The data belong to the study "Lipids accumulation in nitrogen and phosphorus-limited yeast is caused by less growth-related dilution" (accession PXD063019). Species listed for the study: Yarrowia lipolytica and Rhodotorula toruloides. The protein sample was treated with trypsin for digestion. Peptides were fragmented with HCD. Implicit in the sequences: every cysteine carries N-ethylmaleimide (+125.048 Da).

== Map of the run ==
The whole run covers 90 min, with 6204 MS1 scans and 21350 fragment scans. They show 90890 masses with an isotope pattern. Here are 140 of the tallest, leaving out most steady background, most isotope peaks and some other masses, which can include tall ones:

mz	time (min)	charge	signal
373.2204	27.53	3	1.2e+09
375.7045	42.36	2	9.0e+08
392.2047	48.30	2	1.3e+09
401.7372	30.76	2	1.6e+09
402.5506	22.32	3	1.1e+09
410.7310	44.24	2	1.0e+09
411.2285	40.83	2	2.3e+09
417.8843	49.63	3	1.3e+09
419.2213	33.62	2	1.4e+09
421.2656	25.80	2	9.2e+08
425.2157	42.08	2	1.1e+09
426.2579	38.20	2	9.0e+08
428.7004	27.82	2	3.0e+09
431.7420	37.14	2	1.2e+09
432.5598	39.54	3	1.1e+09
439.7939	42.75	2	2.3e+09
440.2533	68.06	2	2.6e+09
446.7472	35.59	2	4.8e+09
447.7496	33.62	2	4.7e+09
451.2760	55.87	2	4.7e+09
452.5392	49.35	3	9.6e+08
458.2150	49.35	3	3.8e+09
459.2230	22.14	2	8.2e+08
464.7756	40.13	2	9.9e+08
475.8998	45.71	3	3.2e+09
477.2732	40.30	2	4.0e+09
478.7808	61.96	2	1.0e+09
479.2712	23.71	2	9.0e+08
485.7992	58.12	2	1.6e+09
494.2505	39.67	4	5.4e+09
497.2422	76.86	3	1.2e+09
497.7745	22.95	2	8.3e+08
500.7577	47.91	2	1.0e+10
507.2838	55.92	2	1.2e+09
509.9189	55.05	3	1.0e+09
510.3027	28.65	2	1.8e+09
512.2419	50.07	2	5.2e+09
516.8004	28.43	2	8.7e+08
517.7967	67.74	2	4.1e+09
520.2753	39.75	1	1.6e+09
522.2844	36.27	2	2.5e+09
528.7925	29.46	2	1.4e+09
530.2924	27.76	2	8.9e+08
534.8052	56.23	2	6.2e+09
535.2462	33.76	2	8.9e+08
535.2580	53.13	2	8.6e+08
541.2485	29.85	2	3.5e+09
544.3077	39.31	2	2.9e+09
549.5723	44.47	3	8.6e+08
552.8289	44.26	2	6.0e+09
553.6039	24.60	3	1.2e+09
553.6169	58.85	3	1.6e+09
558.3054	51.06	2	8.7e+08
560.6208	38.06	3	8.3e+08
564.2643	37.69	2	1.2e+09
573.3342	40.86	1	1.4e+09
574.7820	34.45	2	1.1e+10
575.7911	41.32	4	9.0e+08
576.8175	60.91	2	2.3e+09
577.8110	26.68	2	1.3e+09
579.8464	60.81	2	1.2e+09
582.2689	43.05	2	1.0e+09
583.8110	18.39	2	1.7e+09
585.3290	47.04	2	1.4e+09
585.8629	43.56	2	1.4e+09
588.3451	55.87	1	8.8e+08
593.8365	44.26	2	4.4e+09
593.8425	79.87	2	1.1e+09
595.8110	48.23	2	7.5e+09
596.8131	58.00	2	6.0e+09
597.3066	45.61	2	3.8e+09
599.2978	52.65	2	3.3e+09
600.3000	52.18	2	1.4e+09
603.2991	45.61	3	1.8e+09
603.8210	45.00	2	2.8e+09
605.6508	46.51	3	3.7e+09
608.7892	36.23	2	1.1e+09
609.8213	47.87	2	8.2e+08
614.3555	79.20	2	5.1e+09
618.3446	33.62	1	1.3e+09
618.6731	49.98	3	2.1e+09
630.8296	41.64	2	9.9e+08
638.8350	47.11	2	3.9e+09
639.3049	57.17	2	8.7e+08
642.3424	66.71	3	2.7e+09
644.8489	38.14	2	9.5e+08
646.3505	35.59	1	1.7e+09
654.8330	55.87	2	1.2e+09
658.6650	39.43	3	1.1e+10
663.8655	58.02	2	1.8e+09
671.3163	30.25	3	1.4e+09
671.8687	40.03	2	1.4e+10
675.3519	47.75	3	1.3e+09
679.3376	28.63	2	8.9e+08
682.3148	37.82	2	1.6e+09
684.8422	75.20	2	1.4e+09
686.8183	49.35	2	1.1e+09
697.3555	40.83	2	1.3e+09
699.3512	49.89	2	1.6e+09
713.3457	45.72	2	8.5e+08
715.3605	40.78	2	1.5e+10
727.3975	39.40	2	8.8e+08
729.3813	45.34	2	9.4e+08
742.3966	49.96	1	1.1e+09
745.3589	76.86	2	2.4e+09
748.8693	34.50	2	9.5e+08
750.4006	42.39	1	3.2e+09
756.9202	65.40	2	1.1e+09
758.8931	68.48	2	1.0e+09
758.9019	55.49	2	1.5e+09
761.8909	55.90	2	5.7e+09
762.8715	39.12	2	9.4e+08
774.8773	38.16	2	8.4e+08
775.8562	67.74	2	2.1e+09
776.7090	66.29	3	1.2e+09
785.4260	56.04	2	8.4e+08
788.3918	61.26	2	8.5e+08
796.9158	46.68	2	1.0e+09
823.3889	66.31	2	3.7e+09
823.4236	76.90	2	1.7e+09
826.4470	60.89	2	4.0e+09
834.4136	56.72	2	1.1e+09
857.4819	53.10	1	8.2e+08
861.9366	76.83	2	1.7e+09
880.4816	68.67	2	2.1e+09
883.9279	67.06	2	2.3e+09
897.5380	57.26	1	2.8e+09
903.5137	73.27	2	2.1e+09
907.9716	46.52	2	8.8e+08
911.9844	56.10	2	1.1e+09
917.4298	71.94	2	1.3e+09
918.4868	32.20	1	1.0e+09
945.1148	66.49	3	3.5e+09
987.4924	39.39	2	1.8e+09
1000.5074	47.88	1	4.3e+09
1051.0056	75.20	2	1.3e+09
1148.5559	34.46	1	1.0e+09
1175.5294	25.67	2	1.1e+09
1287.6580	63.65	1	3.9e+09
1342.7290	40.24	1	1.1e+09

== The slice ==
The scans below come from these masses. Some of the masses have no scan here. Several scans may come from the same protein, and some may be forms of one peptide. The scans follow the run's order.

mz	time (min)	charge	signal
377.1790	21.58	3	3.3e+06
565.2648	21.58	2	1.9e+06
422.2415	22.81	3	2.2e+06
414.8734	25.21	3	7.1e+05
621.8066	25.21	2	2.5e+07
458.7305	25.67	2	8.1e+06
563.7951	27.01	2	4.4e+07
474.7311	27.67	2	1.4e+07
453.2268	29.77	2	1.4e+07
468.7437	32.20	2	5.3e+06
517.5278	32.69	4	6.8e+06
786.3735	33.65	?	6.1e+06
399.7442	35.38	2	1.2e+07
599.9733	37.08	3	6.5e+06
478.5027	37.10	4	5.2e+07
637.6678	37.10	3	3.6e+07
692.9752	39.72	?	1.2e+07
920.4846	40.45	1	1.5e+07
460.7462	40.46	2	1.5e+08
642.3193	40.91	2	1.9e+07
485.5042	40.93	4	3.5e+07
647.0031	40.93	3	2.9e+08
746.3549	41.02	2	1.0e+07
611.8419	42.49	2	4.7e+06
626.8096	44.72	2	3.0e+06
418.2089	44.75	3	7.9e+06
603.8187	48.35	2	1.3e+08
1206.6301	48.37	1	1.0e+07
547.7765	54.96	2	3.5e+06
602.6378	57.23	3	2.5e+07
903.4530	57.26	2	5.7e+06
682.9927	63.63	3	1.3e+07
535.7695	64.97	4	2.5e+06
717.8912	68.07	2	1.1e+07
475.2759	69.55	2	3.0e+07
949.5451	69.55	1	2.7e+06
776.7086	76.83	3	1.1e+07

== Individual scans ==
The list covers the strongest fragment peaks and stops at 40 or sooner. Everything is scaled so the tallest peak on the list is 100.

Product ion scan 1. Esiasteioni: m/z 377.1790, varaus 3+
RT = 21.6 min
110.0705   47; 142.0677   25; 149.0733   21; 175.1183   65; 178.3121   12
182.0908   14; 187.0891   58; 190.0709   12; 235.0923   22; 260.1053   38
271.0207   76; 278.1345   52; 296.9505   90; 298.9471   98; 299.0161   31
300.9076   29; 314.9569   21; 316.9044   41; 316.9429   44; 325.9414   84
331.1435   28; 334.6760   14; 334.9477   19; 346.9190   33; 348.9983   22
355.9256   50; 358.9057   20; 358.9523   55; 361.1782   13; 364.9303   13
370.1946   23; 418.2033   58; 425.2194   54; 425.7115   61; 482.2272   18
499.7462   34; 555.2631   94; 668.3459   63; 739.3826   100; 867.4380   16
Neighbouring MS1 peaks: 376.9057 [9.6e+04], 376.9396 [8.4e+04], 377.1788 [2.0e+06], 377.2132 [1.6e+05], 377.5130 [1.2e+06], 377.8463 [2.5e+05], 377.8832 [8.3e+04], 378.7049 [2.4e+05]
Peptide: MMQALHQDR, confident, 99%
Protein: BY PROTMAP: gi|472583726|gb|EMS21350.1| mitochondrial carrier protein, family 25 [Rhodosporidium toruloides NP11] gi|647403222|emb|CDR49364.1| RHTO0S26e00254g1_1 [Rhodosporidium toruloides] (FGENESH: predicted gene_4.140, A0A0K3CC76)
Marked peaks: 739.3826 is y6, 555.2631 is y4, 175.1183 is y1, 668.3459 is y5, 425.7115 is y7-NH3^2+, 418.2033 is y3, 425.2194 is y7-H2O^2+, 278.1345 is y4^2+, 110.0705 is H immonium, 260.1053 is int(MQ), 499.7462 is y8^2+, 331.1435 is int(MQA), 370.1946 is y6^2+, 235.0923 is a2, 867.4380 is y7, 334.6760 is y5^2+

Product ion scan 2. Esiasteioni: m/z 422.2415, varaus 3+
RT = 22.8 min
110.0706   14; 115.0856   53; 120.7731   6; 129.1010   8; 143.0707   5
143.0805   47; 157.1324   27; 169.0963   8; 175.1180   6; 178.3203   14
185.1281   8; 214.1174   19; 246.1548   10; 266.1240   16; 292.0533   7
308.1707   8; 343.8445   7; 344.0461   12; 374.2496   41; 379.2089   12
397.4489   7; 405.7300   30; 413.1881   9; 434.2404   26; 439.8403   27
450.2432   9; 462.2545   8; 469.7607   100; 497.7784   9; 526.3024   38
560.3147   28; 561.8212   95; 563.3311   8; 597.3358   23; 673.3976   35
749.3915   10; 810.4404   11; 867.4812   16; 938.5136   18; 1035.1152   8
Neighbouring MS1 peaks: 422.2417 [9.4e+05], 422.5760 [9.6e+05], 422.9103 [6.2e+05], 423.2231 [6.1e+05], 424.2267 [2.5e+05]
Peptide: AAAIAGHLADARK, confident, 99%
Protein: 3-isopropylmalate dehydratase (FGENESH: predicted gene_6.383, A0A0K3CGE4)
Marked peaks: 469.7607 is y9^2+, 561.8212 is y11^2+, 115.0856 is a2, 143.0805 is b2, 374.2496 is y3, 526.3024 is y10^2+, 673.3976 is y6, 405.7300 is y7^2+, 560.3147 is y5, 157.1324 is int(AI-CO), 434.2404 is y8^2+, 597.3358 is y12^2+, 214.1174 is b3, 938.5136 is y9, 266.1240 is int(AGH), 867.4812 is y8, 110.0706 is H immonium, 379.2089 is int(IAGH), 308.1707 is int(GHL), 185.1281 is int(AI), 129.1010 is y1-H2O

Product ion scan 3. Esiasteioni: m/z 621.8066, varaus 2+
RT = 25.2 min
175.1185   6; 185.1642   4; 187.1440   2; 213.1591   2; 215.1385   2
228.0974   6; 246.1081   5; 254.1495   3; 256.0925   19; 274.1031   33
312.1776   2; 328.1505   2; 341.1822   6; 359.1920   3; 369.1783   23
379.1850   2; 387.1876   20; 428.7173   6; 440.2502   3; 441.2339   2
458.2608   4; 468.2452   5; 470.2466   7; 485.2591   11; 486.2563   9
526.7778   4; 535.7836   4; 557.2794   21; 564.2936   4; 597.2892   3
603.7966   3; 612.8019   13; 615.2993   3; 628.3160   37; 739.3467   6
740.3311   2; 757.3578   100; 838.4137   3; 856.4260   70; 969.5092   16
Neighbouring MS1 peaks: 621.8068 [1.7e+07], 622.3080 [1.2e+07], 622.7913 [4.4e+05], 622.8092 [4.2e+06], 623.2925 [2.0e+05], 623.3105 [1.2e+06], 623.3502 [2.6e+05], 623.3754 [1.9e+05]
Peptide: DGTLVEASTGHR, confident, 99%
Protein: Putative methyltransferase-domain containing protein (AAT19DRAFT_9455, A0A2T0A283)
Marked peaks: 757.3578 is y7, 856.4260 is y8, 628.3160 is y6, 274.1031 is b3, 369.1783 is b4-H2O, 557.2794 is y5, 387.1876 is b4, 256.0925 is b3-H2O, 969.5092 is y9, 612.8019 is precursor-H2O^2+, 485.2591 is y9^2+, 486.2563 is b5, 470.2466 is y4, 428.7173 is y8^2+, 175.1185 is y1, 739.3467 is y7-H2O, 468.2452 is b5-H2O, 246.1081 is a3, 564.2936 is y11^2+, 458.2608 is a5, 526.7778 is y10-H2O^2+, 535.7836 is y10^2+, 185.1642 is int(LV-CO), 615.2993 is b6, 359.1920 is a4, 597.2892 is b6-H2O, 838.4137 is y8-H2O, 213.1591 is int(LV), 215.1385 is int(TL), 312.1776 is y2, 187.1440 is int(TL-CO), 379.1850 is y7^2+, 740.3311 is y7-NH3

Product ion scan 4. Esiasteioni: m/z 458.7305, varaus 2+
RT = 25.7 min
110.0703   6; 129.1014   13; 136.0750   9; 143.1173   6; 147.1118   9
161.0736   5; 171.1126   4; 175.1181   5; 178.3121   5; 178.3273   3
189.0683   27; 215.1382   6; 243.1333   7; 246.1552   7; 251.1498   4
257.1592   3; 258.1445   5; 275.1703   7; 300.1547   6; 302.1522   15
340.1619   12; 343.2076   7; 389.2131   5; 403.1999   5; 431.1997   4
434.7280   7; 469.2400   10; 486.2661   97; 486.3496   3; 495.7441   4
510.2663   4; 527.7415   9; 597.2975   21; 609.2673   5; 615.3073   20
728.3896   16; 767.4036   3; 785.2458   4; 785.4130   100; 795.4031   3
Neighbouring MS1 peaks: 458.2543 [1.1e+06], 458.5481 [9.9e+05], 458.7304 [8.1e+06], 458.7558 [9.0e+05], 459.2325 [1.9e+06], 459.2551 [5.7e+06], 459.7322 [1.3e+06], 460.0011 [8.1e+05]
Peptide: MGLEPNQK, confident, 99%
Protein: 3-isopropylmalate dehydratase (FGENESH: predicted gene_6.383, A0A0K3CGE4)
Marked peaks: 785.4130 is y7, 486.2661 is y4, 189.0683 is b2, 597.2975 is y5-H2O, 615.3073 is y5, 728.3896 is y6, 302.1522 is b3, 129.1014 is y1-H2O, 340.1619 is int(PNQ), 469.2400 is y4-NH3, 147.1118 is y1, 243.1333 is int(LE), 275.1703 is y2, 215.1382 is int(LE-CO), 143.1173 is int(GL-CO), 300.1547 is int(GLE), 258.1445 is y2-NH3, 161.0736 is a2, 389.2131 is y3, 171.1126 is int(GL), 257.1592 is y2-H2O, 767.4036 is y7-H2O

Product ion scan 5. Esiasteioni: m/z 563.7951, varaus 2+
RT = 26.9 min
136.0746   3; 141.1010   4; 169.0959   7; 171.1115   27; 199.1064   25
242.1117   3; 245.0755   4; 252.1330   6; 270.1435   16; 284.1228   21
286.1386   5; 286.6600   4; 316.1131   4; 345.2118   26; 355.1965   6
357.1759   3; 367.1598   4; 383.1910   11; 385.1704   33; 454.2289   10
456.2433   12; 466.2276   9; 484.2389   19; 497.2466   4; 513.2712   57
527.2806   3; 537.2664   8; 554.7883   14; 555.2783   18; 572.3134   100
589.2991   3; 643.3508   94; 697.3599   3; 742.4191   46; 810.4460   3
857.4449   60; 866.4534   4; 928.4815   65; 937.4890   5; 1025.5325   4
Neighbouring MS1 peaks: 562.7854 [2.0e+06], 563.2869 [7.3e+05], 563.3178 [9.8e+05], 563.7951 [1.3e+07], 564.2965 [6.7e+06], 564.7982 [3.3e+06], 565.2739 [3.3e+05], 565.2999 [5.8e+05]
Peptide: TPADVAPVNSR, confident, 99%
Protein: Proteophosphoglycan ppg4 (FGENESH: predicted gene_7.318, A0A0K3CHH3)
Marked peaks: 572.3134 is y5, 643.3508 is y6, 928.4815 is y9, 857.4449 is y8, 513.2712 is y10^2+, 742.4191 is y7, 385.1704 is b4, 171.1115 is a2, 199.1064 is b2, 284.1228 is int(PAD), 484.2389 is b5, 555.2783 is b6, 270.1435 is b3, 554.7883 is precursor-H2O^2+, 456.2433 is a5, 383.1910 is int(PADV), 454.2289 is int(PADVA), 466.2276 is b5-H2O, 537.2664 is b6-H2O, 169.0959 is int(PA), 252.1330 is b3-H2O, 286.1386 is int(ADV), 141.1010 is int(PA-CO), 1025.5325 is y10, 367.1598 is b4-H2O, 286.6600 is y5^2+, 357.1759 is a4, 527.2806 is a6

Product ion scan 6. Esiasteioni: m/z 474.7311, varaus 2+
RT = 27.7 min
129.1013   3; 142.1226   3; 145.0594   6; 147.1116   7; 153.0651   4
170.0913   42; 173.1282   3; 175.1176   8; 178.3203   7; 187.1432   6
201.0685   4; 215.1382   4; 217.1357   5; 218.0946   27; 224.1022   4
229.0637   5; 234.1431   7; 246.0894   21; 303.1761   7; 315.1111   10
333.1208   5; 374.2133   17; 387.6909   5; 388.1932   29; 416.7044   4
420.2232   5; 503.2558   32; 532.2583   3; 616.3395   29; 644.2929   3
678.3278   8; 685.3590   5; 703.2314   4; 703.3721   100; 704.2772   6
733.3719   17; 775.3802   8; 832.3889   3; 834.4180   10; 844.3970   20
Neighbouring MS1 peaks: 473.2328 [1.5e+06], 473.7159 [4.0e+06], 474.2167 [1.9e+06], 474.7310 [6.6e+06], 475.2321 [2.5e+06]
Peptide: no reliable match

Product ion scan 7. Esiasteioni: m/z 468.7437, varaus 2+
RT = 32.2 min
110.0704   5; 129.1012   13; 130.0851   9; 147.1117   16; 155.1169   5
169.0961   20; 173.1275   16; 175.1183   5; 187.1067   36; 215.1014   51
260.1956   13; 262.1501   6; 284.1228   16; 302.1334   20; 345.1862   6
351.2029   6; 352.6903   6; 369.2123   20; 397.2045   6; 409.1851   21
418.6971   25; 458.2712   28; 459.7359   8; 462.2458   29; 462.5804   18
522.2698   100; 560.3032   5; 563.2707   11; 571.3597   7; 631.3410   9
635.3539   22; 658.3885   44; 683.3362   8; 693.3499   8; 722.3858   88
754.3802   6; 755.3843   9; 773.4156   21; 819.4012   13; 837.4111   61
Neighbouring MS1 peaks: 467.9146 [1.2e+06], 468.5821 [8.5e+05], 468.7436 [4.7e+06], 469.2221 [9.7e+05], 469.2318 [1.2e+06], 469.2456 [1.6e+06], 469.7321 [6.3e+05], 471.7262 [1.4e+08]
Peptide: VDSIIM[+15.9949]SR, confident, 99%
Protein: CCT-theta (AAT19DRAFT_12386, A0A2T0AG36)
Marked peaks: 522.2698 is y4, 722.3858 is y6, 837.4111 is y7, 215.1014 is b2, 658.3885 is y6-CH4SO, 187.1067 is a2, 458.2712 is y4-CH4SO, 635.3539 is y5, 773.4156 is y7-CH4SO, 409.1851 is y3, 302.1334 is b3, 284.1228 is b3-H2O, 819.4012 is y7-H2O, 459.7359 is precursor-H2O^2+, 352.6903 is y6-H2O^2+, 262.1501 is y2, 345.1862 is y3-CH4SO, 397.2045 is b4-H2O, 175.1183 is y1

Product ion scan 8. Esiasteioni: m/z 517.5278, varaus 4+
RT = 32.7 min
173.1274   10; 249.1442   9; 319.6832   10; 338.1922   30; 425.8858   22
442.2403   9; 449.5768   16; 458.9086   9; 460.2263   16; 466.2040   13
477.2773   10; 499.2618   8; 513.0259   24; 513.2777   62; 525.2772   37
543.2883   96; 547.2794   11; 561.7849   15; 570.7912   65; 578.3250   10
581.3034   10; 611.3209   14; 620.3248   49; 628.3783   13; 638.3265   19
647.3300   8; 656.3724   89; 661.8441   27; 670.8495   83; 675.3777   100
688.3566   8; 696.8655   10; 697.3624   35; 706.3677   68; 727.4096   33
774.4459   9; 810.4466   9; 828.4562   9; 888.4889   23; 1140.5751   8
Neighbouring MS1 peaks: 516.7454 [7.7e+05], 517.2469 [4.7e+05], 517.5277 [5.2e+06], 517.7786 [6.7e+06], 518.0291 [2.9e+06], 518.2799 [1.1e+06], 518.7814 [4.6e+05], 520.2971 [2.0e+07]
Peptide: RLDGTLATVDHNVPTSSRK, confident, 99%
Protein: 3-isopropylmalate dehydratase (FGENESH: predicted gene_6.383, A0A0K3CGE4)
Marked peaks: 675.3777 is y6, 543.2883 is b5, 656.3724 is b6, 670.8495 is y12^2+, 706.3677 is y13^2+, 570.7912 is y10^2+, 513.2777 is y9^2+, 620.3248 is y11^2+, 525.2772 is b5-H2O, 697.3624 is y13-H2O^2+, 727.4096 is b7, 338.1922 is y6^2+, 661.8441 is y12-H2O^2+, 513.0259 is precursor-H2O^4+, 888.4889 is y8, 638.3265 is b12-H2O^2+, 561.7849 is y10-H2O^2+, 611.3209 is y11-H2O^2+, 466.2040 is int(VDHN), 628.3783 is a6, 319.6832 is b6-H2O^2+, 696.8655 is b13^2+, 581.3034 is b11-H2O^2+, 477.2773 is y4, 578.3250 is y5, 442.2403 is b4, 774.4459 is y7, 810.4466 is b8-H2O, 828.4562 is b8, 647.3300 is b12^2+, 1140.5751 is y10, 688.3566 is b13-NH3^2+

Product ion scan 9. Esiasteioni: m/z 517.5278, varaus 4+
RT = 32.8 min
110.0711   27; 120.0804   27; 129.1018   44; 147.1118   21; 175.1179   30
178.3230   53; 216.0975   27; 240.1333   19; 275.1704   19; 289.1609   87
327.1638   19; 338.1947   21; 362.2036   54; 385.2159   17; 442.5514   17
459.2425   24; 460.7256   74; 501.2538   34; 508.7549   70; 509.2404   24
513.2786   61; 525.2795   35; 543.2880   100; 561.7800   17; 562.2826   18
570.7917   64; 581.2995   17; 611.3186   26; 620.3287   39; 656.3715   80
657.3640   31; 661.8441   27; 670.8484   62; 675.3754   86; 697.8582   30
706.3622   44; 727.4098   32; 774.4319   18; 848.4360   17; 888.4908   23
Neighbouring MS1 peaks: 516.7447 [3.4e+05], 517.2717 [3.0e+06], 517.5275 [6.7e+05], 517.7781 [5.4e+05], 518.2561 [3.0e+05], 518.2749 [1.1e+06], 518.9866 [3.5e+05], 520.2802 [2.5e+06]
The same precursor as scan 8 and at about the same time. Recurring here: that scan's y6^2+, y7, y8, y9^2+, y10^2+, y11^2+, y12^2+ and y13^2+.
Peptide: RLDGTLATVDHNVPTSSRK, confident, 99%
Protein: 3-isopropylmalate dehydratase (FGENESH: predicted gene_6.383, A0A0K3CGE4)
Marked peaks: 543.2880 is b5, 675.3754 is y6, 656.3715 is b6, 570.7917 is y10^2+, 670.8484 is y12^2+, 513.2786 is y9^2+, 706.3622 is y13^2+, 129.1018 is y1-H2O, 620.3287 is y11^2+, 525.2795 is b5-H2O, 727.4098 is b7, 657.3640 is y6-H2O, 697.8582 is y13-NH3^2+, 661.8441 is y12-H2O^2+, 110.0711 is H immonium, 611.3186 is y11-H2O^2+, 888.4908 is y8, 147.1118 is y1, 338.1947 is y6^2+, 774.4319 is y7, 562.2826 is y10-NH3^2+, 581.2995 is b11-H2O^2+, 561.7800 is y10-H2O^2+, 385.2159 is b3

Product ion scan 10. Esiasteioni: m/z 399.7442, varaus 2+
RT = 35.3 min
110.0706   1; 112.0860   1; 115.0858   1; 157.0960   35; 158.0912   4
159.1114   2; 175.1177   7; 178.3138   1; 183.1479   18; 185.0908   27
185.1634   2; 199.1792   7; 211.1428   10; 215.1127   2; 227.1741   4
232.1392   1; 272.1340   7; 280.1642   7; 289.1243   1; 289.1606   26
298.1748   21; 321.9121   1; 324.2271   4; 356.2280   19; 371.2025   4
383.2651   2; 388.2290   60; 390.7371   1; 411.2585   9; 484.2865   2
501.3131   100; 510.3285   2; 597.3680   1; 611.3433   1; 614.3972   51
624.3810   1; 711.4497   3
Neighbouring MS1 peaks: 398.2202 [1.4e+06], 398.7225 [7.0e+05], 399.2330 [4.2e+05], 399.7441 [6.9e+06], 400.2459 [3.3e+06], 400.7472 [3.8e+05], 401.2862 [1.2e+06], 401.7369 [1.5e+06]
Peptide: SPILVGGR, confident, 99%
Protein: Dcp2, box A domain-domain containing protein (FGENESH: predicted gene_15.185, A0A0K3CPX9)
Marked peaks: 501.3131 is y5, 388.2290 is y4, 614.3972 is y6, 157.0960 is a2, 185.0908 is b2, 289.1606 is y3, 298.1748 is b3, 356.2280 is y7^2+, 183.1479 is int(PI-CO), 211.1428 is int(PI), 411.2585 is b4, 272.1340 is y3-NH3, 280.1642 is b3-H2O, 199.1792 is int(IL-CO), 175.1177 is y1, 324.2271 is int(PIL), 371.2025 is y4-NH3, 158.0912 is y1-NH3, 227.1741 is int(IL), 711.4497 is y7, 383.2651 is a4, 484.2865 is y5-NH3, 215.1127 is y2-NH3, 510.3285 is b5, 232.1392 is y2, 390.7371 is precursor-H2O^2+, 597.3680 is y6-NH3, 112.0860 is R-NH3 immonium

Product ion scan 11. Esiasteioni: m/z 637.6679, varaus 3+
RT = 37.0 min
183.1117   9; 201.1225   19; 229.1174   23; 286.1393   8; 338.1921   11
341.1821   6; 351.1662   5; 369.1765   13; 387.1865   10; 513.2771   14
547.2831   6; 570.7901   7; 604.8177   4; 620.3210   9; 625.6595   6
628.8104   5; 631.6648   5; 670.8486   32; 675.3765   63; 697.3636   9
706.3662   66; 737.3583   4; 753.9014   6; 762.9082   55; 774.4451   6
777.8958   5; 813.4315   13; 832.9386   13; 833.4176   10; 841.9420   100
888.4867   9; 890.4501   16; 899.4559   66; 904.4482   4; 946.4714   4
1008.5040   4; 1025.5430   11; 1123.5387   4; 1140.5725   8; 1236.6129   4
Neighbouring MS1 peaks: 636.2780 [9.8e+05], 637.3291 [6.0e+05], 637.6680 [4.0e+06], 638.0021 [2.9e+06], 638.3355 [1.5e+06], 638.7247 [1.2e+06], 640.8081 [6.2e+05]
Against scan 8, this peptide measures about 156.10 Da lighter. Shared peaks include that scan's y7, y8, y9^2+, y10, y10^2+, y11^2+, y12^2+ and y13^2+. Shifted by that mass: scan 8's b4 to 286.1393 (b3 here), b5 to 387.1865 (b4 here).
Peptide: LDGTLATVDHNVPTSSRK, confident, 99%
Protein: 3-isopropylmalate dehydratase (FGENESH: predicted gene_6.383, A0A0K3CGE4)
Marked peaks: 841.9420 is y16^2+, 899.4559 is y17^2+, 706.3662 is y13^2+, 675.3765 is y6, 762.9082 is y14^2+, 670.8486 is y12^2+, 229.1174 is b2, 201.1225 is a2, 890.4501 is y17-H2O^2+, 513.2771 is y9^2+, 369.1765 is b4-H2O, 813.4315 is y15^2+, 832.9386 is y16-H2O^2+, 338.1921 is y6^2+, 1025.5430 is y9, 387.1865 is b4, 697.3636 is y13-H2O^2+, 888.4867 is y8, 620.3210 is y11^2+, 1140.5725 is y10, 286.1393 is b3, 570.7901 is y10^2+, 774.4451 is y7, 753.9014 is y14-H2O^2+, 631.6648 is precursor-H2O^3+, 1236.6129 is b12, 1123.5387 is y10-NH3

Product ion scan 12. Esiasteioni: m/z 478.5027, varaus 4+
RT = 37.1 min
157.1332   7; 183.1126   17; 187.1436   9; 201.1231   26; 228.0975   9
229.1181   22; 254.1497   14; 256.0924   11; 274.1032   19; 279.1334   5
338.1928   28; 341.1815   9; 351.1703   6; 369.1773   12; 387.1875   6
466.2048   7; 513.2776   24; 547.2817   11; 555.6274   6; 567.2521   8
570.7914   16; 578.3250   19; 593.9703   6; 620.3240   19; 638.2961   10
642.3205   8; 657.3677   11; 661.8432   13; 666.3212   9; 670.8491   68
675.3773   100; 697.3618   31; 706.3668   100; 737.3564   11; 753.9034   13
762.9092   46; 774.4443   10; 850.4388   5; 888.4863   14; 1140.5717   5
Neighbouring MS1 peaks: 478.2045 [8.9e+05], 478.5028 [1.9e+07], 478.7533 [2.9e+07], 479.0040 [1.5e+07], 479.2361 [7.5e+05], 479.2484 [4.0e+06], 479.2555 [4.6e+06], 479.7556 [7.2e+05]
Same neutral mass as scan 11, in a different charge state and at about the same time. Shared peaks include scan 11's y8, y9^2+, y10, y10^2+, y11^2+, y12^2+, y13^2+ and y14^2+.
Peptide: LDGTLATVDHNVPTSSRK, confident, 99%
Protein: 3-isopropylmalate dehydratase (FGENESH: predicted gene_6.383, A0A0K3CGE4)
Marked peaks: 675.3773 is y6, 706.3668 is y13^2+, 670.8491 is y12^2+, 762.9092 is y14^2+, 697.3618 is y13-H2O^2+, 338.1928 is y6^2+, 201.1231 is a2, 513.2776 is y9^2+, 229.1181 is b2, 578.3250 is y5, 274.1032 is int(DGT), 620.3240 is y11^2+, 570.7914 is y10^2+, 888.4863 is y8, 753.9034 is y14-H2O^2+, 661.8432 is y12-H2O^2+, 369.1773 is b4-H2O, 256.0924 is int(DGT-H2O), 657.3677 is y6-H2O, 774.4443 is y7, 466.2048 is int(VDHN), 387.1875 is b4, 1140.5717 is y10

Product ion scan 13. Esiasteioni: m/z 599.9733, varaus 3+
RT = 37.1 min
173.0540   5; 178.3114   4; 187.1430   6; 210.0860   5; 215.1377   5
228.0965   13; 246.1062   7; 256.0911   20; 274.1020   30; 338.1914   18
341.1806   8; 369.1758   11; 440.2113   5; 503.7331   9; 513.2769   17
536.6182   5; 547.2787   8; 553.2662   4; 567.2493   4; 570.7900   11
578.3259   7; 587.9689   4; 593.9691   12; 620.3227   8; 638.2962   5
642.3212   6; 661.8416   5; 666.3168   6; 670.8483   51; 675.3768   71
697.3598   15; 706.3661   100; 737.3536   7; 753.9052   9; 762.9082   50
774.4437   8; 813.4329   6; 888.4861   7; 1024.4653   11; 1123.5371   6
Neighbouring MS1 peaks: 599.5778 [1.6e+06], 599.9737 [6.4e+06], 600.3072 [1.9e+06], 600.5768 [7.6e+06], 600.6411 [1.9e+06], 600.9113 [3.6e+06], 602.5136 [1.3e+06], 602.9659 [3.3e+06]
Relative to scan 12, the neutral mass is about 113.08 Da lighter. The two peak together, so the shorter may have broken off the longer in the ion source. Shared peaks include scan 12's y7, y8, y9^2+, y10^2+, y11^2+, y12^2+, y13^2+ and y14^2+. Moved by the same mass: that scan's b4 to 274.1020 (b3 here).
Peptide: DGTLATVDHNVPTSSRK, confident, 99%
Protein: 3-isopropylmalate dehydratase (FGENESH: predicted gene_6.383, A0A0K3CGE4)
Marked peaks: 706.3661 is y13^2+, 675.3768 is y6, 670.8483 is y12^2+, 762.9082 is y14^2+, 274.1020 is b3, 256.0911 is b3-H2O, 338.1914 is y6^2+, 513.2769 is y9^2+, 697.3598 is y13-H2O^2+, 593.9691 is precursor-H2O^3+, 1024.4653 is b10, 570.7900 is y10^2+, 369.1758 is b4-H2O, 503.7331 is b10-H2O^2+, 753.9052 is y14-H2O^2+, 620.3227 is y11^2+, 774.4437 is y7, 888.4861 is y8, 246.1062 is a3, 578.3259 is y5, 1123.5371 is b11, 813.4329 is y15^2+, 187.1430 is int(TL-CO), 215.1377 is int(TL), 661.8416 is y12-H2O^2+, 173.0540 is b2, 440.2113 is b5-H2O, 553.2662 is b11-H2O^2+

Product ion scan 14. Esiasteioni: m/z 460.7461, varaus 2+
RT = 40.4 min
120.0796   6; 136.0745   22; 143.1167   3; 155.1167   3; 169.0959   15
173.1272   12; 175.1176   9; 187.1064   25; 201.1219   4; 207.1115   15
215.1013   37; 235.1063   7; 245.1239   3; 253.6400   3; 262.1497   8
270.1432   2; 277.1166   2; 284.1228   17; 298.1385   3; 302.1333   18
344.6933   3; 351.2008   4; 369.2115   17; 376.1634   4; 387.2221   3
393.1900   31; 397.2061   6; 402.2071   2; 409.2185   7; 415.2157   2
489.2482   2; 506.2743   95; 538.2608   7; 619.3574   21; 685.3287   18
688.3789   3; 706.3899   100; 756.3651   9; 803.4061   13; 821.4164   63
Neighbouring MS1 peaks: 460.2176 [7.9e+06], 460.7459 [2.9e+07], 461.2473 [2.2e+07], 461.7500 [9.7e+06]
Compared with scan 7, this peptide measures about 16.00 Da lighter. The peaks in common include scan 7's b2, b3, y1 and y2. Moved by the same mass: scan 7's y3 to 393.1900, y4 to 506.2743, y5 to 619.3574, y6 to 706.3899, y7 to 821.4164.
Peptide: VDSIIMSR, confident, 99%
Protein: CCT-theta (AAT19DRAFT_12386, A0A2T0AG36)
Marked peaks: 706.3899 is y6, 506.2743 is y4, 821.4164 is y7, 215.1013 is b2, 393.1900 is y3, 187.1064 is a2, 619.3574 is y5, 302.1333 is b3, 284.1228 is b3-H2O, 803.4061 is y7-H2O, 173.1272 is int(SI-CO), 175.1176 is y1, 262.1497 is y2, 397.2061 is b4-H2O, 201.1219 is int(SI), 376.1634 is y3-NH3, 387.2221 is a4, 245.1239 is y2-NH3, 344.6933 is y6-H2O^2+, 253.6400 is y4^2+, 688.3789 is y6-H2O, 415.2157 is b4, 402.2071 is y7-H2O^2+, 489.2482 is y4-NH3

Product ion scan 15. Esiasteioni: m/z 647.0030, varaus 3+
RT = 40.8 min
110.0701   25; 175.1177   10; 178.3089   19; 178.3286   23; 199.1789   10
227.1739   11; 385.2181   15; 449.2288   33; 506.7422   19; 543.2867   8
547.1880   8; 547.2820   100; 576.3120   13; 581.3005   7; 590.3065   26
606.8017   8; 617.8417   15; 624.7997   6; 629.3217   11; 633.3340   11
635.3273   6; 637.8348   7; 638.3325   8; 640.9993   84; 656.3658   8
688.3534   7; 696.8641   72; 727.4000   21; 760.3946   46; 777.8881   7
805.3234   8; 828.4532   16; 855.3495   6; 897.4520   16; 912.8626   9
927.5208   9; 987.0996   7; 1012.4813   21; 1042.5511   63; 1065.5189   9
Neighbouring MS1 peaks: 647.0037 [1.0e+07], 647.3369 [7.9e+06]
Compared with scan 8, the neutral mass is about 128.09 Da lighter. Shared peaks include that scan's b5, b6, b7, b8 and b13^2+. Shifted by that mass, divided by the ion's charge: that scan's y6 to 547.2820 (y5 here), y8 to 760.3946 (y7 here), y9^2+ to 449.2288 (y8^2+ here), y10 to 1012.4813 (y9 here), y10^2+ to 506.7422 (y9^2+ here).
Peptide: RLDGTLATVDHNVPTSSR, confident, 99%
Protein: 3-isopropylmalate dehydratase (FGENESH: predicted gene_6.383, A0A0K3CGE4)
Marked peaks: 547.2820 is y5, 640.9993 is precursor-H2O^3+, 696.8641 is b13^2+, 1042.5511 is b10, 760.3946 is y7, 449.2288 is y8^2+, 590.3065 is b11^2+, 110.0701 is H immonium, 1012.4813 is y9, 727.4000 is b7, 506.7422 is y9^2+, 897.4520 is y8, 828.4532 is b8, 385.2181 is b3, 629.3217 is y6-NH3, 175.1177 is y1, 927.5208 is b9, 606.8017 is y11^2+, 543.2867 is b5, 656.3658 is b6, 777.8881 is y15^2+, 581.3005 is b11-H2O^2+, 688.3534 is b13-NH3^2+

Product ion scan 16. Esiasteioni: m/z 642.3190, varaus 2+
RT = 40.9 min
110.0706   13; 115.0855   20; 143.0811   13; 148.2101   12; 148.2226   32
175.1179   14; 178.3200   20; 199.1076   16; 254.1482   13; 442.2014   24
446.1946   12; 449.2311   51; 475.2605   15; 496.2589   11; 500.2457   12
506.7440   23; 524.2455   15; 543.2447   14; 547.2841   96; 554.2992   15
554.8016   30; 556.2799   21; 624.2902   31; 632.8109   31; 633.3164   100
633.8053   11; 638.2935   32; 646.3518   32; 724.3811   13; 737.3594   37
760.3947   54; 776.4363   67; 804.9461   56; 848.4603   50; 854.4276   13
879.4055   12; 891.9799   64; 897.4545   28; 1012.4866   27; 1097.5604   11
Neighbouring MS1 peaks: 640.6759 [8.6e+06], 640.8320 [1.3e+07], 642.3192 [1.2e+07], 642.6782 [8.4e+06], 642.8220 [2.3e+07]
Against scan 15, this peptide measures about 655.36 Da lighter. The two peak together, so the shorter may have broken off the longer in the ion source. Shared peaks include that scan's y1, y5, y7, y8, y8^2+, y9 and y9^2+.
Peptide: ATVDHNVPTSSR, confident, 99%
Protein: 3-isopropylmalate dehydratase (FGENESH: predicted gene_6.383, A0A0K3CGE4)
Marked peaks: 633.3164 is precursor-H2O^2+, 547.2841 is y5, 760.3947 is y7, 449.2311 is y8^2+, 737.3594 is b7, 646.3518 is y6, 638.2935 is b6, 897.4545 is y8, 1012.4866 is y9, 506.7440 is y9^2+, 556.2799 is y10^2+, 199.1076 is int(PT), 524.2455 is b5, 175.1179 is y1, 110.0706 is H immonium, 254.1482 is b3-H2O, 633.8053 is precursor-NH3^2+

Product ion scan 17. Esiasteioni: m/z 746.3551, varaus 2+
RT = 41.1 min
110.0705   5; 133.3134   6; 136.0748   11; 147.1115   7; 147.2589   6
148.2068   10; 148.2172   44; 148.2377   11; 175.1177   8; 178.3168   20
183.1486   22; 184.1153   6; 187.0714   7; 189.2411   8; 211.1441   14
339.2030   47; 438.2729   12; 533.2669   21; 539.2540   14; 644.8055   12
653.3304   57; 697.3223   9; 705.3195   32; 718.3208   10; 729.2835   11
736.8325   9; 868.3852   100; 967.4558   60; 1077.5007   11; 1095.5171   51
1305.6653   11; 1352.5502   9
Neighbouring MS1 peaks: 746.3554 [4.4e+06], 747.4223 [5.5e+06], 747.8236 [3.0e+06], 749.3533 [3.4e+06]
Peptide: GEPLQVYGDGEATR, confident, 99%
Protein: UDP-glucuronic acid decarboxylase 1 (FGENESH: predicted gene_7.293, A0A0K3CHF6)
Marked peaks: 868.3852 is y8, 967.4558 is y9, 653.3304 is y12^2+, 1095.5171 is y10, 339.2030 is int(PLQ), 705.3195 is y7, 183.1486 is int(PL-CO), 533.2669 is y5, 539.2540 is y10-H2O^2+, 211.1441 is int(PL), 438.2729 is int(PLQV), 644.8055 is y12-NH3^2+, 1305.6653 is y12, 136.0748 is Y immonium, 1077.5007 is y10-H2O, 175.1177 is y1, 187.0714 is b2

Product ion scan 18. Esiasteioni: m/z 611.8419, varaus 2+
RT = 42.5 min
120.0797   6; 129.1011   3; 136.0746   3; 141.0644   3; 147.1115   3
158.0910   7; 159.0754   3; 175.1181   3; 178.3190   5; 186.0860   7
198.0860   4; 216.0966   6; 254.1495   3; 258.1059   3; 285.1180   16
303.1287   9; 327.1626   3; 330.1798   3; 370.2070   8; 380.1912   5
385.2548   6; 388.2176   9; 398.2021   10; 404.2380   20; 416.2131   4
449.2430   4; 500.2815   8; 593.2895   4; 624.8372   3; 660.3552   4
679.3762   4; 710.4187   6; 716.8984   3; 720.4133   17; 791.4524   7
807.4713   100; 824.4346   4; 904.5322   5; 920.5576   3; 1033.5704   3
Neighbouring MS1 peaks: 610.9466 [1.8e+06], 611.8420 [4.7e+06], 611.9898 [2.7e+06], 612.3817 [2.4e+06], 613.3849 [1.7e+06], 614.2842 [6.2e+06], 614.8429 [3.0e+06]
Peptide: ASGSIPPLPAGQK, confident, 99%
Protein: UDP-glucuronic acid decarboxylase 1 (FGENESH: predicted gene_7.293, A0A0K3CHF6)
Marked peaks: 807.4713 is y8, 404.2380 is y8^2+, 285.1180 is b4-H2O, 398.2021 is b5-H2O, 303.1287 is b4, 388.2176 is a5, 500.2815 is y5, 158.0910 is int(GQ-CO), 186.0860 is int(GQ), 216.0966 is b3, 710.4187 is y7, 416.2131 is b5, 198.0860 is b3-H2O, 129.1011 is y1-H2O, 147.1115 is y1, 141.0644 is b2-H2O, 920.5576 is y9, 159.0754 is b2

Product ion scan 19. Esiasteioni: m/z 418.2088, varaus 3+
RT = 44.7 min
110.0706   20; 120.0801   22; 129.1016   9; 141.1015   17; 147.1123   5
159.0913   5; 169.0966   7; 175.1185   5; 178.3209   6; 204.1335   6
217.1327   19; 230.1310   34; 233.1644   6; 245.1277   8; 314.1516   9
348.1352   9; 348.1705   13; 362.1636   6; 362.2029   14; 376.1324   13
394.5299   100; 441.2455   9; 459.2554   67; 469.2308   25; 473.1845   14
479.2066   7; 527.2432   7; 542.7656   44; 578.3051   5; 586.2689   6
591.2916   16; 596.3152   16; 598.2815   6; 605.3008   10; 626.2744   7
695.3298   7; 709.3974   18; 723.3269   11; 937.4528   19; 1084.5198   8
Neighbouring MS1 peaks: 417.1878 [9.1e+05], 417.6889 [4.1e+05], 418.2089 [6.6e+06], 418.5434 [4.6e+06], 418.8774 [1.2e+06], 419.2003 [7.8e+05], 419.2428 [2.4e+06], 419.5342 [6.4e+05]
Peptide: APFCIHPGTGK, confident, 99%
Protein: DNA primase (FGENESH: predicted gene_18.57, A0A0K3CSN8)
Marked peaks: 394.5299 is y10^3+, 459.2554 is y5, 542.7656 is y9^2+, 230.1310 is y5^2+, 469.2308 is y8^2+, 120.0801 is F immonium, 110.0706 is H immonium, 937.4528 is y8, 217.1327 is int(PF-CO), 709.3974 is y7, 141.1015 is a2, 591.2916 is y10^2+, 596.3152 is y6, 362.2029 is y4, 473.1845 is int(PFC), 376.1324 is int(FC), 723.3269 is int(PFCIH), 441.2455 is y5-H2O, 348.1352 is int(FC-CO), 129.1016 is y1-H2O, 245.1277 is int(PF), 1084.5198 is y9, 626.2744 is int(FCIH), 169.0966 is b2, 479.2066 is int(CIH), 204.1335 is y2, 586.2689 is int(PFCI), 578.3051 is y6-H2O, 147.1123 is y1

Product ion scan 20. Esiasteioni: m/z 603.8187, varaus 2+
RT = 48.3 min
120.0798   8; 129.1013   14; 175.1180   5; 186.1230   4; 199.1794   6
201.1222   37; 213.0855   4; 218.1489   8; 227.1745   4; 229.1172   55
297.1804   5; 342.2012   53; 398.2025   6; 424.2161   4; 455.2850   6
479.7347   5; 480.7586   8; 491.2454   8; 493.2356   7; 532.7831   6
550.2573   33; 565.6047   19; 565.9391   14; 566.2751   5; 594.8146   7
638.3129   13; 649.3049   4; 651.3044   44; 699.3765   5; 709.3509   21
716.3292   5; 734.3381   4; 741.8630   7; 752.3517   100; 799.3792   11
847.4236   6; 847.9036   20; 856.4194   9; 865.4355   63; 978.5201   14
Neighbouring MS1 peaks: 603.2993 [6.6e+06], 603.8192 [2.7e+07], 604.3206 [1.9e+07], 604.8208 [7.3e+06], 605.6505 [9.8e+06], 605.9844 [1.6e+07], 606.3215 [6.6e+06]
Peptide: DLLLTTGGSSSR, confident, 99%
Protein: Proteophosphoglycan ppg4 (FGENESH: predicted gene_7.318, A0A0K3CHH3)
Marked peaks: 752.3517 is y8, 865.4355 is y9, 229.1172 is b2, 342.2012 is b3, 651.3044 is y7, 201.1222 is a2, 550.2573 is y6, 978.5201 is y10, 480.7586 is y10-H2O^2+, 493.2356 is y5, 594.8146 is precursor-H2O^2+, 199.1794 is int(LL-CO), 847.4236 is y9-H2O, 455.2850 is b4, 175.1180 is y1, 227.1745 is int(LL), 424.2161 is y9-H2O^2+, 734.3381 is y8-H2O
Probably co-isolated: IPDGKPENTFAFSGEAK/3 at m/z 603.30, with 218.1489 is y2, 491.2454 is y5, 638.3129 is y6, 709.3509 is y7, 856.4194 is y8

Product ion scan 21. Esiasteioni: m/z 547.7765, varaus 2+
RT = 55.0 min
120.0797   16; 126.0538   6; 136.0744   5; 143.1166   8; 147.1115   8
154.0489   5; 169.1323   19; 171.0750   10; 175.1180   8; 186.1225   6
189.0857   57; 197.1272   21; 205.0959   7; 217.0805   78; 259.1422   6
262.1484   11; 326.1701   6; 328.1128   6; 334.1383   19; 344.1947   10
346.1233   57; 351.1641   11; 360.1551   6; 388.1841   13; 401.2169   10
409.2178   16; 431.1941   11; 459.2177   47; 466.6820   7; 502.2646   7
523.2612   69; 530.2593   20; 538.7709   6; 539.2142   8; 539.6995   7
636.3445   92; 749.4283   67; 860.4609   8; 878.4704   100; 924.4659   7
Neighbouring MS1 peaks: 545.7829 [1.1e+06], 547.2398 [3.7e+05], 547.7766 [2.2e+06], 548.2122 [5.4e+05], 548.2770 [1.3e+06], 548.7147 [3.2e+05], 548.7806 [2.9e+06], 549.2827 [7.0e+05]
Peptide: SEELLNFSR, confident, 99%
Protein: CCT-theta (AAT19DRAFT_12386, A0A2T0AG36)
Marked peaks: 878.4704 is y7, 636.3445 is y5, 217.0805 is b2, 523.2612 is y4, 749.4283 is y6, 189.0857 is a2, 346.1233 is b3, 409.2178 is y3, 120.0797 is F immonium, 262.1484 is y2, 175.1180 is y1, 860.4609 is y7-H2O, 538.7709 is precursor-H2O^2+, 328.1128 is b3-H2O

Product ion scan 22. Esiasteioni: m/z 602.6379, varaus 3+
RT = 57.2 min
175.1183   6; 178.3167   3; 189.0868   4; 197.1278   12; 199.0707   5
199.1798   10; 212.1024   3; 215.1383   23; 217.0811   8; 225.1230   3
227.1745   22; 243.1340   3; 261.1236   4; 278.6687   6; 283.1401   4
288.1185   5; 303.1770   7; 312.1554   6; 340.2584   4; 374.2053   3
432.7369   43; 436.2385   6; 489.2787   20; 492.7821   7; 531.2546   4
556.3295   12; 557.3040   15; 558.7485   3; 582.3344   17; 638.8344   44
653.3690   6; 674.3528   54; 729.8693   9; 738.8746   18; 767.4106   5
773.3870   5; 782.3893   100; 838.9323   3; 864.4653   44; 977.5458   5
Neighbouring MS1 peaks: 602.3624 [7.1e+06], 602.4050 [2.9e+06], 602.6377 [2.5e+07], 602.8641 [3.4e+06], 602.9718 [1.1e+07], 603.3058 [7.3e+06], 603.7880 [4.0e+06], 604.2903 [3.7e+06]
Peptide: EISEAYEILSDPQRR, confident, 99%
Protein: BY PROTMAP: gi|472580993|gb|EMS18754.1| DnaJ family protein [Rhodosporidium toruloides NP11] gi|647402719|emb|CDR48934.1| RHTO0S21e01970g1_1 [Rhodosporidium toruloides] (FGENESH: predicted gene_9.33, A0A0K3CNS8)
Marked peaks: 782.3893 is y13^2+, 674.3528 is y11^2+, 638.8344 is y10^2+, 215.1383 is a2, 738.8746 is y12^2+, 557.3040 is y9^2+, 556.3295 is y4, 729.8693 is y12-H2O^2+, 217.0811 is int(SE), 492.7821 is y8^2+, 436.2385 is y7^2+, 312.1554 is b3-H2O, 278.6687 is y4^2+, 175.1183 is y1, 288.1185 is int(SEA), 199.0707 is int(SE-H2O), 773.3870 is y13-H2O^2+, 189.0868 is int(SE-CO), 838.9323 is y14^2+, 243.1340 is b2, 225.1230 is b2-H2O
Probably co-isolated: LILPNAPPNVR/2 at m/z 602.36, with 227.1745 is b2, 340.2584 is b3, 582.3344 is y5, 653.3690 is y6, 767.4106 is y7, 864.4653 is y8, 977.5458 is y9

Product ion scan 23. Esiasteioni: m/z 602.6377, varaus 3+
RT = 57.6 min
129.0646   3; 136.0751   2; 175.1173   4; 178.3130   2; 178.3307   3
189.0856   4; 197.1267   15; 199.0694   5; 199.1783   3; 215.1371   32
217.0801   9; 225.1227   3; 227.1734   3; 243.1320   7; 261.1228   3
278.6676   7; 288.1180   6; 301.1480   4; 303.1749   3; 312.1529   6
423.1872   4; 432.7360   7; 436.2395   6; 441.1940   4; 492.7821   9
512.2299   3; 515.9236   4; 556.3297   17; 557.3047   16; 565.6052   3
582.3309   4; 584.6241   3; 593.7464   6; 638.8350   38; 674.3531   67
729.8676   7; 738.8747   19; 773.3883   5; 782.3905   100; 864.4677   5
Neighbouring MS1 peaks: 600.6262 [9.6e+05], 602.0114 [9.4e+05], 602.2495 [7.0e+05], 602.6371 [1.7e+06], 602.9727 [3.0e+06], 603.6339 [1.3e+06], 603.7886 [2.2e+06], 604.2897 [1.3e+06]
Same precursor as scan 22 and at about the same time. Recurring here: scan 22's y4^2+, y7^2+, y8^2+, y9^2+, y10^2+, y11^2+, y12^2+ and y13^2+.
Peptide: EISEAYEILSDPQRR, confident, 99%
Protein: BY PROTMAP: gi|472580993|gb|EMS18754.1| DnaJ family protein [Rhodosporidium toruloides NP11] gi|647402719|emb|CDR48934.1| RHTO0S21e01970g1_1 [Rhodosporidium toruloides] (FGENESH: predicted gene_9.33, A0A0K3CNS8)
Marked peaks: 782.3905 is y13^2+, 674.3531 is y11^2+, 638.8350 is y10^2+, 215.1371 is a2, 738.8747 is y12^2+, 556.3297 is y4, 557.3047 is y9^2+, 217.0801 is int(SE), 492.7821 is y8^2+, 729.8676 is y12-H2O^2+, 278.6676 is y4^2+, 243.1320 is b2, 288.1180 is int(SEA), 312.1529 is b3-H2O, 436.2395 is y7^2+, 199.0694 is int(SE-H2O), 773.3883 is y13-H2O^2+, 189.0856 is int(SE-CO), 175.1173 is y1, 441.1940 is b4-H2O, 225.1227 is b2-H2O, 227.1734 is int(IL), 512.2299 is b5-H2O, 199.1783 is int(IL-CO), 136.0751 is Y immonium

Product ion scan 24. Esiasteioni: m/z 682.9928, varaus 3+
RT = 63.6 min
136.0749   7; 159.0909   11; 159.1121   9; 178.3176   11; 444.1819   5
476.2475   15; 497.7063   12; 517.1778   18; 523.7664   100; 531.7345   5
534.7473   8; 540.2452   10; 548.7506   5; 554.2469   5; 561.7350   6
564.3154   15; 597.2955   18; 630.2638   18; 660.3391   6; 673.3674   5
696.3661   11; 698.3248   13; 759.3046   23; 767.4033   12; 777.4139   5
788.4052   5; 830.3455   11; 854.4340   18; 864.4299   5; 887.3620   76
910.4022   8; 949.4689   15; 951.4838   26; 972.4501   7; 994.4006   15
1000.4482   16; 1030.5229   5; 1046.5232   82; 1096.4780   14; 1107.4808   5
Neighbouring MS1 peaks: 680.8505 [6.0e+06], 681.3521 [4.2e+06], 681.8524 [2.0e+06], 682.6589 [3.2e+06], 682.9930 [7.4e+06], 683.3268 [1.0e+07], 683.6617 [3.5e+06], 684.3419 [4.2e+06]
Peptide: YSPHNVPDWPSAVSFTSR, fairly confident, 90%
Protein: UDP-glucuronic acid decarboxylase 1 (FGENESH: predicted gene_7.293, A0A0K3CHF6)
Marked peaks: 951.4838 is y9, 854.4340 is y8, 597.2955 is y5, 476.2475 is y9^2+, 1096.4780 is b9, 698.3248 is b6, 767.4033 is y7, 159.0909 is W immonium, 696.3661 is y6, 910.4022 is b8, 136.0749 is Y immonium

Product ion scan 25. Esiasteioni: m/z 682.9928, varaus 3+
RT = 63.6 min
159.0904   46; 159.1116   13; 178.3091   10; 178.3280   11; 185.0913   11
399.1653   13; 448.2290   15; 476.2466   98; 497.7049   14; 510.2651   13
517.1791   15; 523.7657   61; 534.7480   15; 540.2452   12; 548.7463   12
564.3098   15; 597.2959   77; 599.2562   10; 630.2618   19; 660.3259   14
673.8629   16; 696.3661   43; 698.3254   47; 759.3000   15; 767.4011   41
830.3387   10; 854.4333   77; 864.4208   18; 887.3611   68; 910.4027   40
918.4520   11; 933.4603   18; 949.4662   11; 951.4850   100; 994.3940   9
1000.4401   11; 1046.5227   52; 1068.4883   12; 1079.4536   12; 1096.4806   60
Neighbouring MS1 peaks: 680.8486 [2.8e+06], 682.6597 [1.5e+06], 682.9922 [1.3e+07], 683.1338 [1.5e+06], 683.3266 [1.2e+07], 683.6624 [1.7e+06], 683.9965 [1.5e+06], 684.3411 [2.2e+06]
Same precursor as scan 24 and at about the same time. The peaks in common include scan 24's b8, b9, y5, y6, y7, y8, y9 and y9^2+.
Peptide: YSPHNVPDWPSAVSFTSR, confident, 99%
Protein: UDP-glucuronic acid decarboxylase 1 (FGENESH: predicted gene_7.293, A0A0K3CHF6)
Marked peaks: 951.4850 is y9, 476.2466 is y9^2+, 597.2959 is y5, 854.4333 is y8, 1096.4806 is b9, 698.3254 is b6, 159.0904 is W immonium, 696.3661 is y6, 767.4011 is y7, 910.4027 is b8, 448.2290 is int(PHNV), 510.2651 is y4, 399.1653 is int(PDW), 1079.4536 is b9-NH3, 1068.4883 is a9, 548.7463 is b9^2+, 185.0913 is int(SP), 599.2562 is b5

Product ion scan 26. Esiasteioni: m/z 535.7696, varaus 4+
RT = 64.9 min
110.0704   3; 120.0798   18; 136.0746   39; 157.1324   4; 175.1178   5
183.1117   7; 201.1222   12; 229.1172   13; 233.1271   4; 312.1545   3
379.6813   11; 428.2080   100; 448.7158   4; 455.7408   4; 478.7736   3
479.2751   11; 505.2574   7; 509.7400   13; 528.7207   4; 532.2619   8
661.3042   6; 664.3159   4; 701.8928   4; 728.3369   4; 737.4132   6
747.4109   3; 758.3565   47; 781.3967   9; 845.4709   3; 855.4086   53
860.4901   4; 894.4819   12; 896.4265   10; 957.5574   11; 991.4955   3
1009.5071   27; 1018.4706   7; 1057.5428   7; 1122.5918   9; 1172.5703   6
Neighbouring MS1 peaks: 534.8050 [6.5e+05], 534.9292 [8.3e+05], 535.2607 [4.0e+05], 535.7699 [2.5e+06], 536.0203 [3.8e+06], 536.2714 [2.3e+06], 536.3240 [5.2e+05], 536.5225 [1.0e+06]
Peptide: LDFAGHSPLAIYPPEGYHR, confident, 98%
Protein: Uncharacterized protein (FGENESH: predicted gene_1.507, A0A0K3CBX6)
Marked peaks: 428.2080 is y7^2+, 855.4086 is y7, 758.3565 is y6, 136.0746 is Y immonium, 1009.5071 is b10, 120.0798 is F immonium, 229.1172 is b2, 509.7400 is y8^2+, 201.1222 is a2, 379.6813 is y6^2+, 1122.5918 is b11, 532.2619 is y4, 1018.4706 is y8, 505.2574 is b10^2+, 661.3042 is y5, 175.1178 is y1, 728.3369 is b7, 991.4955 is b10-H2O, 110.0704 is H immonium

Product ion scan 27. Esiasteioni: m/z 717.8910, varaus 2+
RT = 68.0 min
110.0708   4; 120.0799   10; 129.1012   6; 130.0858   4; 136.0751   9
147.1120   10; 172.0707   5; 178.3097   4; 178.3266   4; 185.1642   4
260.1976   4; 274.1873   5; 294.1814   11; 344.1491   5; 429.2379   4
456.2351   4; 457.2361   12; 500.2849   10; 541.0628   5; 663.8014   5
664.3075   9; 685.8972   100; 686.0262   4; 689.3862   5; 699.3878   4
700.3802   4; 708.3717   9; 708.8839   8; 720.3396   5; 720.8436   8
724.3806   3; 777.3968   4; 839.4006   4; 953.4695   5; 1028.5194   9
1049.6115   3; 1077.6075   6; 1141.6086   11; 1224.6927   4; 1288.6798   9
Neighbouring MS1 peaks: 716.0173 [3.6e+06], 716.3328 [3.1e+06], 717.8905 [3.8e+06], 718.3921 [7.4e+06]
Peptide: [+42.0106]-ALRVPTM[+15.9949]GSGLFK, fairly confident, 90%
Protein: CCT-theta (AAT19DRAFT_12386, A0A2T0AG36)
Marked peaks: 685.8972 is precursor-CH4SO^2+, 1141.6086 is b11, 294.1814 is y2, 120.0799 is F immonium, 147.1120 is y1, 1288.6798 is b12, 1028.5194 is b10, 708.8839 is precursor-H2O^2+, 1077.6075 is b11-CH4SO, 129.1012 is y1-H2O, 953.4695 is y9, 130.0858 is y1-NH3, 839.4006 is y8-NH3

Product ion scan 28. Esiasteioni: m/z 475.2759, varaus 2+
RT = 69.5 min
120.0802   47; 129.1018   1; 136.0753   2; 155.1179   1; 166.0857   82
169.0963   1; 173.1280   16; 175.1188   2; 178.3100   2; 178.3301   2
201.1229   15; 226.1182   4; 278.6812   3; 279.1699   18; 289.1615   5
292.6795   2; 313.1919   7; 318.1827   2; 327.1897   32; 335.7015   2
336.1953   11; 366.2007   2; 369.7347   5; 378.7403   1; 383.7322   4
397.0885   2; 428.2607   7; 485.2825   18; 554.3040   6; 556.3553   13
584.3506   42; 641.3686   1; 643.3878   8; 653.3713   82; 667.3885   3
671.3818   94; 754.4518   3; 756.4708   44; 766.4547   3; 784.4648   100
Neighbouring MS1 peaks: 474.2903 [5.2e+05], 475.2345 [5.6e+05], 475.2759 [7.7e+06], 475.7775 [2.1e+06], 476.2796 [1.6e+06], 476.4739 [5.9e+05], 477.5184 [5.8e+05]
Peptide: RTGLGVSLF, confident, 99%
Protein: 3-isopropylmalate dehydratase (FGENESH: predicted gene_6.383, A0A0K3CGE4)
Marked peaks: 784.4648 is b8, 671.3818 is b7, 653.3713 is b7-H2O, 166.0857 is y1, 120.0802 is F immonium, 756.4708 is a8, 584.3506 is b6, 327.1897 is b7-H2O^2+, 279.1699 is y2, 485.2825 is b5, 173.1280 is int(SL-CO), 201.1229 is int(SL), 556.3553 is a6, 336.1953 is b7^2+, 643.3878 is a7, 428.2607 is b4, 383.7322 is b8-H2O^2+, 766.4547 is b8-H2O, 292.6795 is b6^2+, 366.2007 is y3

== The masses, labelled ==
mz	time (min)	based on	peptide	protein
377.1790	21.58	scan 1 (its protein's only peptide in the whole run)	MMQALHQDR	BY PROTMAP: gi|472583726|gb|EMS21350.1| mitochondrial carrier protein, family 25 [Rhodosporidium toruloides NP11] gi|647403222|emb|CDR49364.1| RHTO0S26e00254g1_1 [Rhodosporidium toruloides] (A0A0K3CC76) (rests on one peptide)
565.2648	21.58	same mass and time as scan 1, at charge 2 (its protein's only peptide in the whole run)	MMQALHQDR	BY PROTMAP: gi|472583726|gb|EMS21350.1| mitochondrial carrier protein, family 25 [Rhodosporidium toruloides NP11] gi|647403222|emb|CDR49364.1| RHTO0S26e00254g1_1 [Rhodosporidium toruloides] (A0A0K3CC76) (rests on one peptide)
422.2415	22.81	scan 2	AAAIAGHLADARK	3-isopropylmalate dehydratase (A0A0K3CGE4)
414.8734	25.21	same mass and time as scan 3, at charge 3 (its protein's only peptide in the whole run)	DGTLVEASTGHR	Putative methyltransferase-domain containing protein (A0A2T0A283) (rests on one peptide)
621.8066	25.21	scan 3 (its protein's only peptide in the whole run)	DGTLVEASTGHR	Putative methyltransferase-domain containing protein (A0A2T0A283) (rests on one peptide)
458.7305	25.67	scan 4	MGLEPNQK	3-isopropylmalate dehydratase (A0A0K3CGE4)
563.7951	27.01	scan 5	TPADVAPVNSR	Proteophosphoglycan ppg4 (A0A0K3CHH3)
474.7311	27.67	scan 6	not assigned	-
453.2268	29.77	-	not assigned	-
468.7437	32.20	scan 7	VDSIIM[+15.9949]SR	CCT-theta (A0A2T0AG36)
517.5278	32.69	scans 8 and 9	RLDGTLATVDHNVPTSSRK	3-isopropylmalate dehydratase (A0A0K3CGE4)
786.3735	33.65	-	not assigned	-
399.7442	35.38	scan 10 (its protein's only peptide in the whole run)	SPILVGGR	Dcp2, box A domain-domain containing protein (A0A0K3CPX9) (rests on one peptide)
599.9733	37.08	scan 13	DGTLATVDHNVPTSSRK	3-isopropylmalate dehydratase (A0A0K3CGE4)
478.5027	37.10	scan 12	LDGTLATVDHNVPTSSRK	3-isopropylmalate dehydratase (A0A0K3CGE4)
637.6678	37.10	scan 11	LDGTLATVDHNVPTSSRK	3-isopropylmalate dehydratase (A0A0K3CGE4)
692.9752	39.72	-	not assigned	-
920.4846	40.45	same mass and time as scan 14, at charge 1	VDSIIMSR	CCT-theta (A0A2T0AG36)
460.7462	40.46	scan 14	VDSIIMSR	CCT-theta (A0A2T0AG36)
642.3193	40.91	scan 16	ATVDHNVPTSSR	3-isopropylmalate dehydratase (A0A0K3CGE4)
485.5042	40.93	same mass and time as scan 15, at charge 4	RLDGTLATVDHNVPTSSR	3-isopropylmalate dehydratase (A0A0K3CGE4)
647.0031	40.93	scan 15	RLDGTLATVDHNVPTSSR	3-isopropylmalate dehydratase (A0A0K3CGE4)
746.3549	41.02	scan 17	GEPLQVYGDGEATR	UDP-glucuronic acid decarboxylase 1 (A0A0K3CHF6)
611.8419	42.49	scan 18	ASGSIPPLPAGQK	UDP-glucuronic acid decarboxylase 1 (A0A0K3CHF6)
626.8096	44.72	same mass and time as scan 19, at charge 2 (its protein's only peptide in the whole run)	APFCIHPGTGK	DNA primase (A0A0K3CSN8) (rests on one peptide)
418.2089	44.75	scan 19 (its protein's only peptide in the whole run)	APFCIHPGTGK	DNA primase (A0A0K3CSN8) (rests on one peptide)
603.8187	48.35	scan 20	DLLLTTGGSSSR	Proteophosphoglycan ppg4 (A0A0K3CHH3)
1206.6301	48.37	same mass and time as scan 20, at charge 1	DLLLTTGGSSSR	Proteophosphoglycan ppg4 (A0A0K3CHH3)
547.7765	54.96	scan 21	SEELLNFSR	CCT-theta (A0A2T0AG36)
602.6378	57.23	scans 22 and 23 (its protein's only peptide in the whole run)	EISEAYEILSDPQRR	BY PROTMAP: gi|472580993|gb|EMS18754.1| DnaJ family protein [Rhodosporidium toruloides NP11] gi|647402719|emb|CDR48934.1| RHTO0S21e01970g1_1 [Rhodosporidium toruloides] (A0A0K3CNS8) (rests on one peptide)
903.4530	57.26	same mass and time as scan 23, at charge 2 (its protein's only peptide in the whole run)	EISEAYEILSDPQRR	BY PROTMAP: gi|472580993|gb|EMS18754.1| DnaJ family protein [Rhodosporidium toruloides NP11] gi|647402719|emb|CDR48934.1| RHTO0S21e01970g1_1 [Rhodosporidium toruloides] (A0A0K3CNS8) (rests on one peptide)
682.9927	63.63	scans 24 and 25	YSPHNVPDWPSAVSFTSR	UDP-glucuronic acid decarboxylase 1 (A0A0K3CHF6)
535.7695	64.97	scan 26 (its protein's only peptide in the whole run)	LDFAGHSPLAIYPPEGYHR	Uncharacterized protein (A0A0K3CBX6) (rests on one peptide)
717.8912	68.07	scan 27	[+42.0106]-ALRVPTM[+15.9949]GSGLFK	CCT-theta (A0A2T0AG36)
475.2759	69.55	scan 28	RTGLGVSLF	3-isopropylmalate dehydratase (A0A0K3CGE4)
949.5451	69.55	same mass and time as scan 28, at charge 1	RTGLGVSLF	3-isopropylmalate dehydratase (A0A0K3CGE4)
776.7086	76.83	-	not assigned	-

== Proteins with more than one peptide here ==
- Scans 2, 4, 8, 9, 11, 12, 13, 15, 16 and 28: 8 peptides of 3-isopropylmalate dehydratase (FGENESH: predicted gene_6.383, A0A0K3CGE4). These scans cover residues 55-73, 334-341, 460-472 and 564-572 of its 751 residues.
- Scans 5 and 20: 2 peptides of Proteophosphoglycan ppg4 (FGENESH: predicted gene_7.318, A0A0K3CHH3). These scans cover residues 179-190 and 1139-1149 of its 1322 residues.
- Scans 7, 14, 21 and 27: 3 peptides of CCT-theta (AAT19DRAFT_12386, A0A2T0AG36). These scans cover residues 2-14, 261-269 and 521-528 of its 545 residues.
- Scans 17, 18, 24 and 25: 3 peptides of UDP-glucuronic acid decarboxylase 1 (FGENESH: predicted gene_7.293, A0A0K3CHF6). These scans cover residues 99-116, 326-339 and 390-402 of its 457 residues.